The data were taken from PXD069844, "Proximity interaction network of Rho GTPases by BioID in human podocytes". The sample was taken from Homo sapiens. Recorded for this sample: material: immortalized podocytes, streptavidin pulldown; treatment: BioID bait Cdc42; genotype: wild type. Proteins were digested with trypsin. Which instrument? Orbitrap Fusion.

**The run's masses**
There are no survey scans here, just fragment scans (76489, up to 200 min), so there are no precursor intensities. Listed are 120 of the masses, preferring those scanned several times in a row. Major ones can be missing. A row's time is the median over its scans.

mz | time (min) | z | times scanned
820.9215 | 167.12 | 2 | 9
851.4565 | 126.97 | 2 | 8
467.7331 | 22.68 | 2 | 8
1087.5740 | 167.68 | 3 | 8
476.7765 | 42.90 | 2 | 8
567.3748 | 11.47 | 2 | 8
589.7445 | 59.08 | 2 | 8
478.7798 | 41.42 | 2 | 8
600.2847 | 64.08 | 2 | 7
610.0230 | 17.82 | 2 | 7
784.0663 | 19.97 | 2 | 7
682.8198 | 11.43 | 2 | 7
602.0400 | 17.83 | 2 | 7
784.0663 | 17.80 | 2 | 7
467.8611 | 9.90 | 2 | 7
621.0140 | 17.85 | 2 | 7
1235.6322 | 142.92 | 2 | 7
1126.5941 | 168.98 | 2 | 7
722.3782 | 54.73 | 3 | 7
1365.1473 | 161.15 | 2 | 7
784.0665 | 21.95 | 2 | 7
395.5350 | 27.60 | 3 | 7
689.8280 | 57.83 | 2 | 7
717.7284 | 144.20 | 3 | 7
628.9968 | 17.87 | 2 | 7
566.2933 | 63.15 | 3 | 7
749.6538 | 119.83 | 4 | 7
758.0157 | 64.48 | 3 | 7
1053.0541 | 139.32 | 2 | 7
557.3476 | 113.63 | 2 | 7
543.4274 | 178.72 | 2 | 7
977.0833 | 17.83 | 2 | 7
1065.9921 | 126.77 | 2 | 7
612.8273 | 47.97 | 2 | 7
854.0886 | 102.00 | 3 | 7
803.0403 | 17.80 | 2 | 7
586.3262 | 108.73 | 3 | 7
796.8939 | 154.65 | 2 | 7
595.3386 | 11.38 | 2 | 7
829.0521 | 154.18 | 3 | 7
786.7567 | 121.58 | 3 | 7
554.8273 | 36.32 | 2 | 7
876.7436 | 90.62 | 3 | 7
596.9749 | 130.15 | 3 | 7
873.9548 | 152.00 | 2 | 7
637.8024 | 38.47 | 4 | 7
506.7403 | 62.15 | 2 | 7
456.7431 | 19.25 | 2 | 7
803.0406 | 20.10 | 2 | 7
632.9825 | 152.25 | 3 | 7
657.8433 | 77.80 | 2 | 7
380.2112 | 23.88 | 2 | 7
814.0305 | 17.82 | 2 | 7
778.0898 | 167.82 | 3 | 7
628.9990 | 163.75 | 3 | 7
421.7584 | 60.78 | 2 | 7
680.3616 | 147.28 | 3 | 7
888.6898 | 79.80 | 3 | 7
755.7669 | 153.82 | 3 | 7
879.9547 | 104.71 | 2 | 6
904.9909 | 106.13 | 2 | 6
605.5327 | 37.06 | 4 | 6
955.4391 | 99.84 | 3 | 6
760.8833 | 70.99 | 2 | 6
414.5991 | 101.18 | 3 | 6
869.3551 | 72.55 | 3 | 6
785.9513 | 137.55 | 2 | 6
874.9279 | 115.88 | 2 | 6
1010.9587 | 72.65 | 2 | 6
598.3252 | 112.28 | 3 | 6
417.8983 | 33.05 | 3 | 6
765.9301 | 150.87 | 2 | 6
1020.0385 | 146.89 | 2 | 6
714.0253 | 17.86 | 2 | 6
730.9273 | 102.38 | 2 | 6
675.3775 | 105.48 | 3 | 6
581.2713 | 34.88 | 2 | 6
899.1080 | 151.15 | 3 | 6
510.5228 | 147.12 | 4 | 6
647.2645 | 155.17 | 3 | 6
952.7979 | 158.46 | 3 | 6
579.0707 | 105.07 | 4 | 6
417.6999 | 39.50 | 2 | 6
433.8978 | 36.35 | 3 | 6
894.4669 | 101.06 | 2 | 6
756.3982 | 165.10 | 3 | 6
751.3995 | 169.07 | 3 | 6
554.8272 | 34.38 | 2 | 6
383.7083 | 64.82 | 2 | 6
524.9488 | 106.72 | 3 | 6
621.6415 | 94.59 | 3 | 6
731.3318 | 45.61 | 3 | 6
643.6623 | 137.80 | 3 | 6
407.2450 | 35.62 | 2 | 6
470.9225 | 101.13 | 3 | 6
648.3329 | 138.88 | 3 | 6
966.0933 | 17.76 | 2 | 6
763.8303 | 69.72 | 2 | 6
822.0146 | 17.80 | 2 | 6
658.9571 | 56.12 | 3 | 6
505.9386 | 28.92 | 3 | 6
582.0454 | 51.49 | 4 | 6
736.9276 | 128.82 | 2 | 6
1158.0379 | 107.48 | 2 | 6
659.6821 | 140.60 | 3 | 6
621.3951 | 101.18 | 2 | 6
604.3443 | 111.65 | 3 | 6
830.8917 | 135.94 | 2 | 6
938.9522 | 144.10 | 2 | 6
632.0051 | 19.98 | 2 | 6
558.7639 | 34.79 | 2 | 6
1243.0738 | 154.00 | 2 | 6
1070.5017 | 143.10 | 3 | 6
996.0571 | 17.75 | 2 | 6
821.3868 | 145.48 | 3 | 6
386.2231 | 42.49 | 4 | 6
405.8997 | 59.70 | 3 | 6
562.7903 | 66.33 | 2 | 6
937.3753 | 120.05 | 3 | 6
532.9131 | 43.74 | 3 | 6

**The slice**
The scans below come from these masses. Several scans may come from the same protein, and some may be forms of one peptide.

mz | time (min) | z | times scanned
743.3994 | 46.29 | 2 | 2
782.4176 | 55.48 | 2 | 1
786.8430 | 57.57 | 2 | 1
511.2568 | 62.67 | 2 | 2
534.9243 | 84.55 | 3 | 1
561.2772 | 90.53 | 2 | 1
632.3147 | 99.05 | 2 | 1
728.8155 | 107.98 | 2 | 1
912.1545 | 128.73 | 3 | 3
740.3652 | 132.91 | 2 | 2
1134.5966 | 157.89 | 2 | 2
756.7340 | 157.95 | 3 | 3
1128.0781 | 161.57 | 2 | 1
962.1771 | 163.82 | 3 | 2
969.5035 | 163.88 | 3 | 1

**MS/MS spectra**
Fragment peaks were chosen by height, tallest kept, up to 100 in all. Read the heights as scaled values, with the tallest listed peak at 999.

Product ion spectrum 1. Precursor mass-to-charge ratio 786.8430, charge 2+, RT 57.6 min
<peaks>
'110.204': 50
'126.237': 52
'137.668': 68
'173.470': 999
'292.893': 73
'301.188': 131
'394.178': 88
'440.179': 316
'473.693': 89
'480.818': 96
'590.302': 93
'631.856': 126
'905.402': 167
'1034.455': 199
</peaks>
Fragment assignments: 905.402 = y8, 1034.455 = y9, 440.179 = b4
Match: (-17.03)-QNVDVEAEDKDGDR
How sure: uncertain
Source protein: E3 ubiquitin-protein ligase MIB1 (MIB1, Q86YT6), if the peptide is right

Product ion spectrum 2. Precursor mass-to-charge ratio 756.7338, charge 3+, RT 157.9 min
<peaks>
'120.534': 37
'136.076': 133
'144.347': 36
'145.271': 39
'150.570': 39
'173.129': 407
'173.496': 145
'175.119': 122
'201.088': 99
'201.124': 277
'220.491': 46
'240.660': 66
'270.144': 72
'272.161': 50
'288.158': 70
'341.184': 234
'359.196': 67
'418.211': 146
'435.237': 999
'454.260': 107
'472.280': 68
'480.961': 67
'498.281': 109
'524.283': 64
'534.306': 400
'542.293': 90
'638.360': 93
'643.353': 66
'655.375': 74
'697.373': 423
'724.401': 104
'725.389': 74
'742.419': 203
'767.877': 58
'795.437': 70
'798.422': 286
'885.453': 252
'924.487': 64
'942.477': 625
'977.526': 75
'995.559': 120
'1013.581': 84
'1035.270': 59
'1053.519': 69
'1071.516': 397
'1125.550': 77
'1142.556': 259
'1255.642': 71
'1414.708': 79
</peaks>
Fragment assignments: 175.119 = y1, 435.237 = y3, 534.306 = y4, 697.373 = y5, 798.422 = y6, 885.453 = y7, 942.477 = y8, 1071.516 = y9, 1142.556 = y10, 1255.642 = y11, 201.124 = b2, 288.158 = b3, 359.196 = b4, 472.280 = b5, 643.353 = b7, 742.419 = b8, 1013.581 = b11, 418.211 = y3-NH3, 1053.519 = y9-H2O, 270.144 = b3-H2O, 341.184 = b4-H2O, 724.401 = b8-H2O, 725.389 = b8-NH3, 995.559 = b11-H2O, 173.129 = a2, 201.088 = internal AE, 272.161 = internal LSA, 136.076 = immonium Y
Match: SLSALGNVISALAEGSTYVPYR
How sure: secure
Source protein: Kinesin-1 heavy chain (KIF5B, P33176)

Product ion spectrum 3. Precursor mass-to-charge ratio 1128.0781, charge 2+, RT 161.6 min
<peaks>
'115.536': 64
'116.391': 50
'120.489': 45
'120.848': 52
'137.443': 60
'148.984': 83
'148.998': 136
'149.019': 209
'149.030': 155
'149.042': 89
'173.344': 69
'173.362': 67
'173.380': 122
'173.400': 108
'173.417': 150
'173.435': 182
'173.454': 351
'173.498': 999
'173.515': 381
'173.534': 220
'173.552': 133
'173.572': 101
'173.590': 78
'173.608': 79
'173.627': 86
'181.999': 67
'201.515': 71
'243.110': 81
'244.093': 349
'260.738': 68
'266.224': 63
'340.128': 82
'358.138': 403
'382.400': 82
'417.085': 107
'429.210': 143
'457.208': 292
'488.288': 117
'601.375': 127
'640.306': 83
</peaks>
Fragment assignments: 488.288 = y4, 601.375 = y5, 244.093 = b2, 358.138 = b3, 457.208 = b4, 340.128 = b3-H2O, 640.306 = b6-NH3, 429.210 = a4
Match: DQNVLSPVNC(+58.01)WNLLLNQVK
How sure: probable
Source protein: SLIT-ROBO Rho GTPase-activating protein 2 (SRGAP2, O75044) (or a close relative)

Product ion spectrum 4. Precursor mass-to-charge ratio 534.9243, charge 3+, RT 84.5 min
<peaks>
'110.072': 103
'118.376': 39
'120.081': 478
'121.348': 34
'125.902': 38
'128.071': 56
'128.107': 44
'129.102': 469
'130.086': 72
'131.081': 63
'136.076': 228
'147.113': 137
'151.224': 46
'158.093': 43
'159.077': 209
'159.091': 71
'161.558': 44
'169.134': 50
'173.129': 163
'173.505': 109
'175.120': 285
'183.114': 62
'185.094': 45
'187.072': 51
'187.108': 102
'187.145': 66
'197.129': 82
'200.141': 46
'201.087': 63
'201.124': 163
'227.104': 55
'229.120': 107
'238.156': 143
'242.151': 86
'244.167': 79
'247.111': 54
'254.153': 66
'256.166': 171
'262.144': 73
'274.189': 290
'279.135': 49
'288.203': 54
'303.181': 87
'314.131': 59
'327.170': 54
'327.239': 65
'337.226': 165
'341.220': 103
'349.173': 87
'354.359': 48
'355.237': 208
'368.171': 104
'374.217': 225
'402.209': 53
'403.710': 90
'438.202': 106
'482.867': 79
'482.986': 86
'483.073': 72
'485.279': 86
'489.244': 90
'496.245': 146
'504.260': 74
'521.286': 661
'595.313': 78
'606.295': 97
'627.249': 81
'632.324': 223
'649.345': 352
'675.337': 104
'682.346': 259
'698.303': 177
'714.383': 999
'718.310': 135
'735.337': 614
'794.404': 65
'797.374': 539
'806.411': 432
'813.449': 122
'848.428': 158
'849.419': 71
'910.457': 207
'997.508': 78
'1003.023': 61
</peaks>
Fragment assignments: 175.120 = y1, 806.411 = y6, 403.710 = y6++, 489.244 = y12+++, 627.249 = b5, 314.131 = b5++, 698.303 = b6, 797.374 = b7, 158.093 = y1-NH3, 110.072 = immonium H, 136.076 = immonium Y
Match: HC(+58.01)SLQAVPEEIYR
How sure: probable
Source protein: Protein scribble homolog (SCRIB, Q14160)
Another precursor seems to contribute: ASLDSVFSDK [z=2] - 147.113 = y1, 159.077 = b2, 262.144 = y2, 349.173 = y3, 496.245 = y4, 595.313 = y5, 682.346 = y6, 910.457 = y8

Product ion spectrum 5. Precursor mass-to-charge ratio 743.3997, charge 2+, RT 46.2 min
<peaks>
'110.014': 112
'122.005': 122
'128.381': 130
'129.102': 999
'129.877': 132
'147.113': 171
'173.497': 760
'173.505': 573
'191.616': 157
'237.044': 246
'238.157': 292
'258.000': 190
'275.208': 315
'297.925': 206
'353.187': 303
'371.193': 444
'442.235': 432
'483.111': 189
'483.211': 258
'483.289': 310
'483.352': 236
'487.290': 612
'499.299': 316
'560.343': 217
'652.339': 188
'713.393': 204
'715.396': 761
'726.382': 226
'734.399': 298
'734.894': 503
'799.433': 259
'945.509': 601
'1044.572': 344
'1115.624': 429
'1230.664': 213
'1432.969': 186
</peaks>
Fragment assignments: no ion series assigned
Match: no reliable match

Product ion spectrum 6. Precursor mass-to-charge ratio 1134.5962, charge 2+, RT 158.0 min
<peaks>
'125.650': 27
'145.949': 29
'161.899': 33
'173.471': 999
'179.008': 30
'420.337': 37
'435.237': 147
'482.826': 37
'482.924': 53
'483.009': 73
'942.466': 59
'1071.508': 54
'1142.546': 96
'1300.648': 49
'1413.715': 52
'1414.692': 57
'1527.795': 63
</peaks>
The same neutral mass as scan 2, at another charge and at about the same time. The peaks in common include that scan's y3, y8, y9 and y10.
Fragment assignments: 435.237 = y3, 942.466 = y8, 1071.508 = y9, 1142.546 = y10
Match: SLSALGNVISALAEGSTYVPYR
How sure: uncertain
Source protein: Kinesin-1 heavy chain (KIF5B, P33176), if the peptide is right

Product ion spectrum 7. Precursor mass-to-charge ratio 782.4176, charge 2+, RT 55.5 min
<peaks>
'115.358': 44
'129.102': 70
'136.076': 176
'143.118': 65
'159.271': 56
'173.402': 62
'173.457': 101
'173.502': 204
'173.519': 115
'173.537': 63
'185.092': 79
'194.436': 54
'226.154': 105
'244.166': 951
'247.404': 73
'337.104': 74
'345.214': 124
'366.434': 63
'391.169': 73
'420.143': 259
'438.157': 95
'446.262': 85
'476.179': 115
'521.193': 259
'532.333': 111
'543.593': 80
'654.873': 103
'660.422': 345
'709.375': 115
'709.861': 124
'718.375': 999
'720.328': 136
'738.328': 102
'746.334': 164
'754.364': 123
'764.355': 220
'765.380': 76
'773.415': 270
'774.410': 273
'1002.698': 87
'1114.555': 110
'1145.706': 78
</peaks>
Fragment assignments: 244.166 = y2, 391.169 = b3, 765.380 = b6, 709.375 = b12++, 129.102 = y1-H2O, 226.154 = y2-H2O, 773.415 = p-H2O++
Match: (+27.99)-FSQKFVDRVANPK
How sure: outside chance
Other possibilities: FS(+27.99)QKFVDRVANPK [outside chance]
Source protein: Double-strand break repair protein MRE11 (MRE11, P49959), if the peptide is right

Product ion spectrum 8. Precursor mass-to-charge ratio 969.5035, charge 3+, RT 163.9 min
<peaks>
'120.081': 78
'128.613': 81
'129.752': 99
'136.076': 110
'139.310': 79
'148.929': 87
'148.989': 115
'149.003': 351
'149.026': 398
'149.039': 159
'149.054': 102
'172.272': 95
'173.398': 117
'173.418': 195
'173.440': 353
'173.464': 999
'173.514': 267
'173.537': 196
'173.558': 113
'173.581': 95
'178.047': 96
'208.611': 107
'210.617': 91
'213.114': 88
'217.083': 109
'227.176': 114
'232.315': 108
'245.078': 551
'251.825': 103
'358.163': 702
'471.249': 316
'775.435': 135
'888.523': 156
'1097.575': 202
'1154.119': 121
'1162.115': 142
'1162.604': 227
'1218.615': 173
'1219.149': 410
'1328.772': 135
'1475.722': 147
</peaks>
Fragment assignments: 775.435 = y7, 888.523 = y8, 1097.575 = y21++, 1162.115 = y22++, 245.078 = b2, 358.163 = b3, 471.249 = b4, 1475.722 = b13, 217.083 = a2
Match: DELILEGNDIELVSNSAALIQQATTVK plus a sodium ion in place of a proton (+21.982 Da), site not determined
How sure: uncertain
Source protein: Large ribosomal subunit protein uL6 (RPL9, P32969), if the peptide is right

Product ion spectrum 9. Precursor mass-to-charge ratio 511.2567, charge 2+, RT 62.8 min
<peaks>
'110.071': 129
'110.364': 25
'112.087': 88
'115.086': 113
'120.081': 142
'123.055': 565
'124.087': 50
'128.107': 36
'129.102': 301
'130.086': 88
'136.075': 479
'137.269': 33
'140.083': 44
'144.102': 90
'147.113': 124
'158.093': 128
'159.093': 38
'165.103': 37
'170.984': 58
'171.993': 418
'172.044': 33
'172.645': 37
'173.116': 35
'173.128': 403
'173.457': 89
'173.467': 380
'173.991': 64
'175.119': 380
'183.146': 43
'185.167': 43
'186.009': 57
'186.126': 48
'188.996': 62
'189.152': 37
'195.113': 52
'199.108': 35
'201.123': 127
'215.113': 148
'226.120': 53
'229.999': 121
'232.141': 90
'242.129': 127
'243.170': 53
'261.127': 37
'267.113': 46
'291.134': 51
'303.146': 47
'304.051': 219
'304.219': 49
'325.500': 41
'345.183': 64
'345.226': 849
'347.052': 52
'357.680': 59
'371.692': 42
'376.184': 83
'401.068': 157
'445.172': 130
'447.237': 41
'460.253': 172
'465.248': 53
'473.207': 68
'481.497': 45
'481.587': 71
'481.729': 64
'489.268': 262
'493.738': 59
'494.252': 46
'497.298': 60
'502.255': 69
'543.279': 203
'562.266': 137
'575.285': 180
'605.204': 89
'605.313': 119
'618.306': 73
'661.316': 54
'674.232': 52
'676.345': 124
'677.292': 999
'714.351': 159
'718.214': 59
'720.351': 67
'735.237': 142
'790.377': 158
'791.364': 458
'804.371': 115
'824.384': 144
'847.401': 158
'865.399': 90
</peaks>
Fragment assignments: 175.119 = y1, 232.141 = y2, 345.226 = y3, 460.253 = y4, 575.285 = y5, 291.134 = b2, 447.237 = b3, 562.266 = b4, 677.292 = b5, 790.377 = b6, 847.401 = b7, 158.093 = y1-NH3, 215.113 = y2-NH3, 714.351 = y6-NH3, 357.680 = y6-NH3++, 502.255 = p-H2O++, 112.087 = immonium R-NH3, 136.075 = immonium Y
Match: (+27.99)-VYRDDIGR
How sure: favoured
Source protein: AP-2 complex subunit mu (AP2M1, Q96CW1), if the peptide is right

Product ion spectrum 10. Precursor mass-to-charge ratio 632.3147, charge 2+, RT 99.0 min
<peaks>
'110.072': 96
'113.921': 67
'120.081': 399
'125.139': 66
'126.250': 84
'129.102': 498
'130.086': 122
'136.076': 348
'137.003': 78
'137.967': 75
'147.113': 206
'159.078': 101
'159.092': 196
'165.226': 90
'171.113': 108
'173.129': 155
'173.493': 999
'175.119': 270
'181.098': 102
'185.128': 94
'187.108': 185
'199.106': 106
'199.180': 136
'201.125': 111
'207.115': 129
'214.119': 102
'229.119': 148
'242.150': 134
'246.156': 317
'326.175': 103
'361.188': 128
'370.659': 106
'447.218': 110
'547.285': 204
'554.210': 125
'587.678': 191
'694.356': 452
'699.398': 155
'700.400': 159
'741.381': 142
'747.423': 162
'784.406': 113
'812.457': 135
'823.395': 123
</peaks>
Fragment assignments: no ion series assigned
Match: unassigned

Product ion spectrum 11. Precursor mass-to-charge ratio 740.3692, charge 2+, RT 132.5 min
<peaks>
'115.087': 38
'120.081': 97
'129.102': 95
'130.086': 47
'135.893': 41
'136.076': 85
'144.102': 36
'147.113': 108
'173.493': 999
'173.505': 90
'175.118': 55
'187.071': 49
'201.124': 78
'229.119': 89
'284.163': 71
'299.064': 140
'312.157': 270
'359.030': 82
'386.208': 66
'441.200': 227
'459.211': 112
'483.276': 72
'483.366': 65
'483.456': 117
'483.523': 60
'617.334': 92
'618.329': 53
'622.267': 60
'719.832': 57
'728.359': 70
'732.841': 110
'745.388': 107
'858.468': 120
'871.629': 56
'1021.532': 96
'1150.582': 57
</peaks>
Fragment assignments: 147.113 = y1, 617.334 = y5, 745.388 = y6, 858.468 = y7, 1021.532 = y8, 1150.582 = y9, 229.119 = b2, 459.211 = b4, 622.267 = b5, 129.102 = y1-H2O, 130.086 = y1-NH3, 386.208 = y3-H2O, 728.359 = y6-NH3, 312.157 = b3-H2O, 441.200 = b4-H2O, 201.124 = a2, 136.076 = immonium Y
Match: (+27.99)-SLTEYLQNVEQK
How sure: favoured
Other possibilities: S(+27.99)LTEYLQNVEQK [outside chance]
Source protein: Kinesin-1 heavy chain (KIF5B, P33176)

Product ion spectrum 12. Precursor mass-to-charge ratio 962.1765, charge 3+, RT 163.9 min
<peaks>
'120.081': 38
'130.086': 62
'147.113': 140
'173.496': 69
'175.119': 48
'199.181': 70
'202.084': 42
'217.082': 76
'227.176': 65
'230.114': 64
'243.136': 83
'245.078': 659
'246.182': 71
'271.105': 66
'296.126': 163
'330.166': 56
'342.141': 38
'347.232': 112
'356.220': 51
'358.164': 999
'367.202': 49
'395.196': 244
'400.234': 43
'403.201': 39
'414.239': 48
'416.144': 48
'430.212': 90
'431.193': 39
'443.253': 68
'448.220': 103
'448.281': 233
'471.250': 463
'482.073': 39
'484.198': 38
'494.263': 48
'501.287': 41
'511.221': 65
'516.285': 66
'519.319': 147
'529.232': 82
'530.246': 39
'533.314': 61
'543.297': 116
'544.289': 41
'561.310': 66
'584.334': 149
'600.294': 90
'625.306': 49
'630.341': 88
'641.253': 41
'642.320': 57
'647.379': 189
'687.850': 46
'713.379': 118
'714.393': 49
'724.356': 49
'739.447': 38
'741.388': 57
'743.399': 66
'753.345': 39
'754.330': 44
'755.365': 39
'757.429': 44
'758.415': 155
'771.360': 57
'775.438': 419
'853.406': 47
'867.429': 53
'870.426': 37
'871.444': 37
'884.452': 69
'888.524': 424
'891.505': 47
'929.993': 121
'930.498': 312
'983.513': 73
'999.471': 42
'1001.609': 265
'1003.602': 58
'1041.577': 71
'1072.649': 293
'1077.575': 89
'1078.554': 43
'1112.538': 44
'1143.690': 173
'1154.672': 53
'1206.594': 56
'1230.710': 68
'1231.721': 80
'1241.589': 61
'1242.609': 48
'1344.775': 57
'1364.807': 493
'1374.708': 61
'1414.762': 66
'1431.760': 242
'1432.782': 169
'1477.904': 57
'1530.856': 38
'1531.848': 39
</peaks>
Fragment assignments: 147.113 = y1, 246.182 = y2, 347.232 = y3, 448.281 = y4, 519.319 = y5, 647.379 = y6, 775.438 = y7, 888.524 = y8, 1001.609 = y9, 1072.649 = y10, 1143.690 = y11, 1230.710 = y12, 1344.775 = y13, 1530.856 = y15, 245.078 = b2, 358.164 = b3, 471.250 = b4, 584.334 = b5, 713.379 = b6, 884.452 = b8, 999.471 = b9, 1241.589 = b11, 130.086 = y1-NH3, 757.429 = y7-H2O, 758.415 = y7-NH3, 1414.762 = y14-NH3, 1077.575 = y21-H2O++, 867.429 = b8-NH3, 217.082 = a2, 330.166 = a3, 443.253 = a4, 199.181 = internal LI-CO, 202.084 = internal SN, 227.176 = internal LI, 243.136 = internal EL, 356.220 = internal ELI, 414.239 = internal LVSN, 416.144 = internal EGND, 1231.721 = y12 13C, 1531.848 = y15 13C
Match: DELILEGNDIELVSNSAALIQQATTVK
How sure: secure
Source protein: Large ribosomal subunit protein uL6 (RPL9, P32969)
Another precursor seems to contribute: TGAFALPILNALLETPQR [z=2] - 175.119 = y1, 230.114 = b3, 400.234 = y3, 448.220 = b5, 561.310 = b6, 1041.577 = y9, 1364.807 = y12

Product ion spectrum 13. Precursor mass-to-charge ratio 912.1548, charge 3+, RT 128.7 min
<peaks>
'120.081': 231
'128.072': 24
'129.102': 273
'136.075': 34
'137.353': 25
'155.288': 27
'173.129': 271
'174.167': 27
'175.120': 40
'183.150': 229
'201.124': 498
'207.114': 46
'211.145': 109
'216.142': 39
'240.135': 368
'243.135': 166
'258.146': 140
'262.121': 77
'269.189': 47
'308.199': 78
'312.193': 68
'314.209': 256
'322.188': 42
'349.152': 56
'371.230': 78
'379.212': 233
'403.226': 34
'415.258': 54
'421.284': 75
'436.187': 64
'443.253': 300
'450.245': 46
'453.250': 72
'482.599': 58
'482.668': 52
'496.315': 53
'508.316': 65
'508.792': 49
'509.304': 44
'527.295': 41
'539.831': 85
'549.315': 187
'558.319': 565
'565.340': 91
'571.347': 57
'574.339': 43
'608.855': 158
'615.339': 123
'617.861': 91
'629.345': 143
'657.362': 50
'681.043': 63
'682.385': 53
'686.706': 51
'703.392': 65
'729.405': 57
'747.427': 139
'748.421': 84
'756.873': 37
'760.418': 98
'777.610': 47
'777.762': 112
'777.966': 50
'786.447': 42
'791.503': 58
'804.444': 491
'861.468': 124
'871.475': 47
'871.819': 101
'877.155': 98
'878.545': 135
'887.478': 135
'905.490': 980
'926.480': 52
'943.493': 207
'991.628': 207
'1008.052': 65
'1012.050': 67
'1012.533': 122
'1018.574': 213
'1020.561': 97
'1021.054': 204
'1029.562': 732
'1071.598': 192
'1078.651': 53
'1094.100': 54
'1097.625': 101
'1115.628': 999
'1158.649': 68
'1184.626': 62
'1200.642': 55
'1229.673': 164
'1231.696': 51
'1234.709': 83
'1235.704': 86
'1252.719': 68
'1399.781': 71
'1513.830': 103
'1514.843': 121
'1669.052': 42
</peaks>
Fragment assignments: no ion series assigned
Match: unassigned

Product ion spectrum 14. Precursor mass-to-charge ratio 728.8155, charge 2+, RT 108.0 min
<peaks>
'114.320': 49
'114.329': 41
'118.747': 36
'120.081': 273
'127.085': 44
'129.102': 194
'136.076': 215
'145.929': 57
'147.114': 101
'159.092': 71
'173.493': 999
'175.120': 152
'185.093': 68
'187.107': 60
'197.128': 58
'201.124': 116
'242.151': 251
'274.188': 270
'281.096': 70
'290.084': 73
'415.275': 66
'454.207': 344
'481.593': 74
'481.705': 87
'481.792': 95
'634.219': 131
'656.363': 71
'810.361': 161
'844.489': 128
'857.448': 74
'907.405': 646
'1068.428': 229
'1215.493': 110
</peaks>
Fragment assignments: 175.120 = y1, 274.188 = y2, 810.361 = y6, 907.405 = y7, 454.207 = y7++, 1215.493 = y9, 242.151 = b3, 1068.428 = b9, 634.219 = internal PPC(+58.01)YD, 120.081 = immonium F, 136.076 = immonium Y
Match: GAIFC(+58.01)PPC(+58.01)YDVR
How sure: secure
Source protein: PDZ and LIM domain protein 7 (PDLIM7, Q9NR12)

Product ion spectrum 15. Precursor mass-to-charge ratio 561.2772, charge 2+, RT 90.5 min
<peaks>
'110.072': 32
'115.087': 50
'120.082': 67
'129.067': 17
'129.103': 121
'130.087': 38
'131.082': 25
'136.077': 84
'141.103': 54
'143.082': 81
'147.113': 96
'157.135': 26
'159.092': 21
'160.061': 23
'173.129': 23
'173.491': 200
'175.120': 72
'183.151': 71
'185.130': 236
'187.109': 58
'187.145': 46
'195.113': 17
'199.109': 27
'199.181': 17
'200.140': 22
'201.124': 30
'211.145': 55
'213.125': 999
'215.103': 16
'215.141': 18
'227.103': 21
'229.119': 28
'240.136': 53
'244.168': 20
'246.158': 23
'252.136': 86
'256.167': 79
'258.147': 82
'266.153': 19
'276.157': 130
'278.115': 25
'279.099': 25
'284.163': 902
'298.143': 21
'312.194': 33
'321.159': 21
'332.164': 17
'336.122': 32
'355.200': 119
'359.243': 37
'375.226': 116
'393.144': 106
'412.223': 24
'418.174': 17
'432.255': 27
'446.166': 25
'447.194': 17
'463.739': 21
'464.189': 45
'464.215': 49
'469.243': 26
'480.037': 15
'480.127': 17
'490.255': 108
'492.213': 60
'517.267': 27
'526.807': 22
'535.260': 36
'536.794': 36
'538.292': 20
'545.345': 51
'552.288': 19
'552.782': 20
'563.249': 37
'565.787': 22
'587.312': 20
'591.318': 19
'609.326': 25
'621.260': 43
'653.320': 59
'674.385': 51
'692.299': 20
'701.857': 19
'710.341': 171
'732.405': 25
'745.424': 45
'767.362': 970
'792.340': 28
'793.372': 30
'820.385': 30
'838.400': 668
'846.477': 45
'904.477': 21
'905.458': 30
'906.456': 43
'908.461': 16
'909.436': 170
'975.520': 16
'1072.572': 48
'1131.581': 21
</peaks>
Fragment assignments: 147.113 = y1, 276.157 = y2, 375.226 = y3, 490.255 = y4, 653.320 = y5, 710.341 = y6, 767.362 = y7, 838.400 = y8, 909.436 = y9, 213.125 = b2, 284.163 = b3, 355.200 = b4, 412.223 = b5, 469.243 = b6, 129.103 = y1-H2O, 130.087 = y1-NH3, 258.147 = y2-H2O, 820.385 = y8-H2O, 195.113 = b2-H2O, 266.153 = b3-H2O, 185.130 = a2, 256.167 = a3, 115.087 = internal AA-CO, 129.067 = internal AG, 143.082 = internal AA, 187.109 = internal DV-CO, 201.124 = internal VE-CO, 215.103 = internal DV, 229.119 = internal VE, 278.115 = internal GGY, 279.099 = internal YD, 336.122 = internal GYD, 393.144 = internal GGYD, 136.077 = immonium Y
Match: (+27.99)-ALAAGGYDVEK
How sure: probable
Source protein: Histone H1.5 (H1-5, P16401)

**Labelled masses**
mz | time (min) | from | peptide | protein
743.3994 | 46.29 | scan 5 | unknown | -
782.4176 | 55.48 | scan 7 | (+27.99)-FSQKFVDRVANPK (only a guess) | MRE11, if the peptide is right
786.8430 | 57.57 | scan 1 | (-17.03)-QNVDVEAEDKDGDR (uncertain) | MIB1, if the peptide is right
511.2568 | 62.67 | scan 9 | (+27.99)-VYRDDIGR (uncertain) | AP2M1, if the peptide is right
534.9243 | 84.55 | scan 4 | HC(+58.01)SLQAVPEEIYR | SCRIB
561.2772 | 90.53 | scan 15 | (+27.99)-ALAAGGYDVEK | H1-5
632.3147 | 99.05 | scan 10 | unknown | -
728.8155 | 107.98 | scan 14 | GAIFC(+58.01)PPC(+58.01)YDVR | PDLIM7
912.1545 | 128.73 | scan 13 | unknown | -
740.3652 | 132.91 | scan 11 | (+27.99)-SLTEYLQNVEQK (site uncertain) | KIF5B
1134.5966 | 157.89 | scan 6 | SLSALGNVISALAEGSTYVPYR (uncertain) | KIF5B, if the peptide is right
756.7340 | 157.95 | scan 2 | SLSALGNVISALAEGSTYVPYR | KIF5B
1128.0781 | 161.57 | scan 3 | DQNVLSPVNC(+58.01)WNLLLNQVK | SRGAP2 (or a close relative)
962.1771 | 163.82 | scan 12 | DELILEGNDIELVSNSAALIQQATTVK | RPL9
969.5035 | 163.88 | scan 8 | DELILEGNDIELVSNSAALIQQATTVK with a sodium ion in place of a proton (+21.982 Da); the site is not settled (only a guess) | RPL9, if the peptide is right

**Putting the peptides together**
- Scans 2 and 11: 2 peptides of Kinesin-1 heavy chain (KIF5B, P33176). These scans cover residues 257-278 and 645-656 of its 963 residues. Scan 6 may belong here too.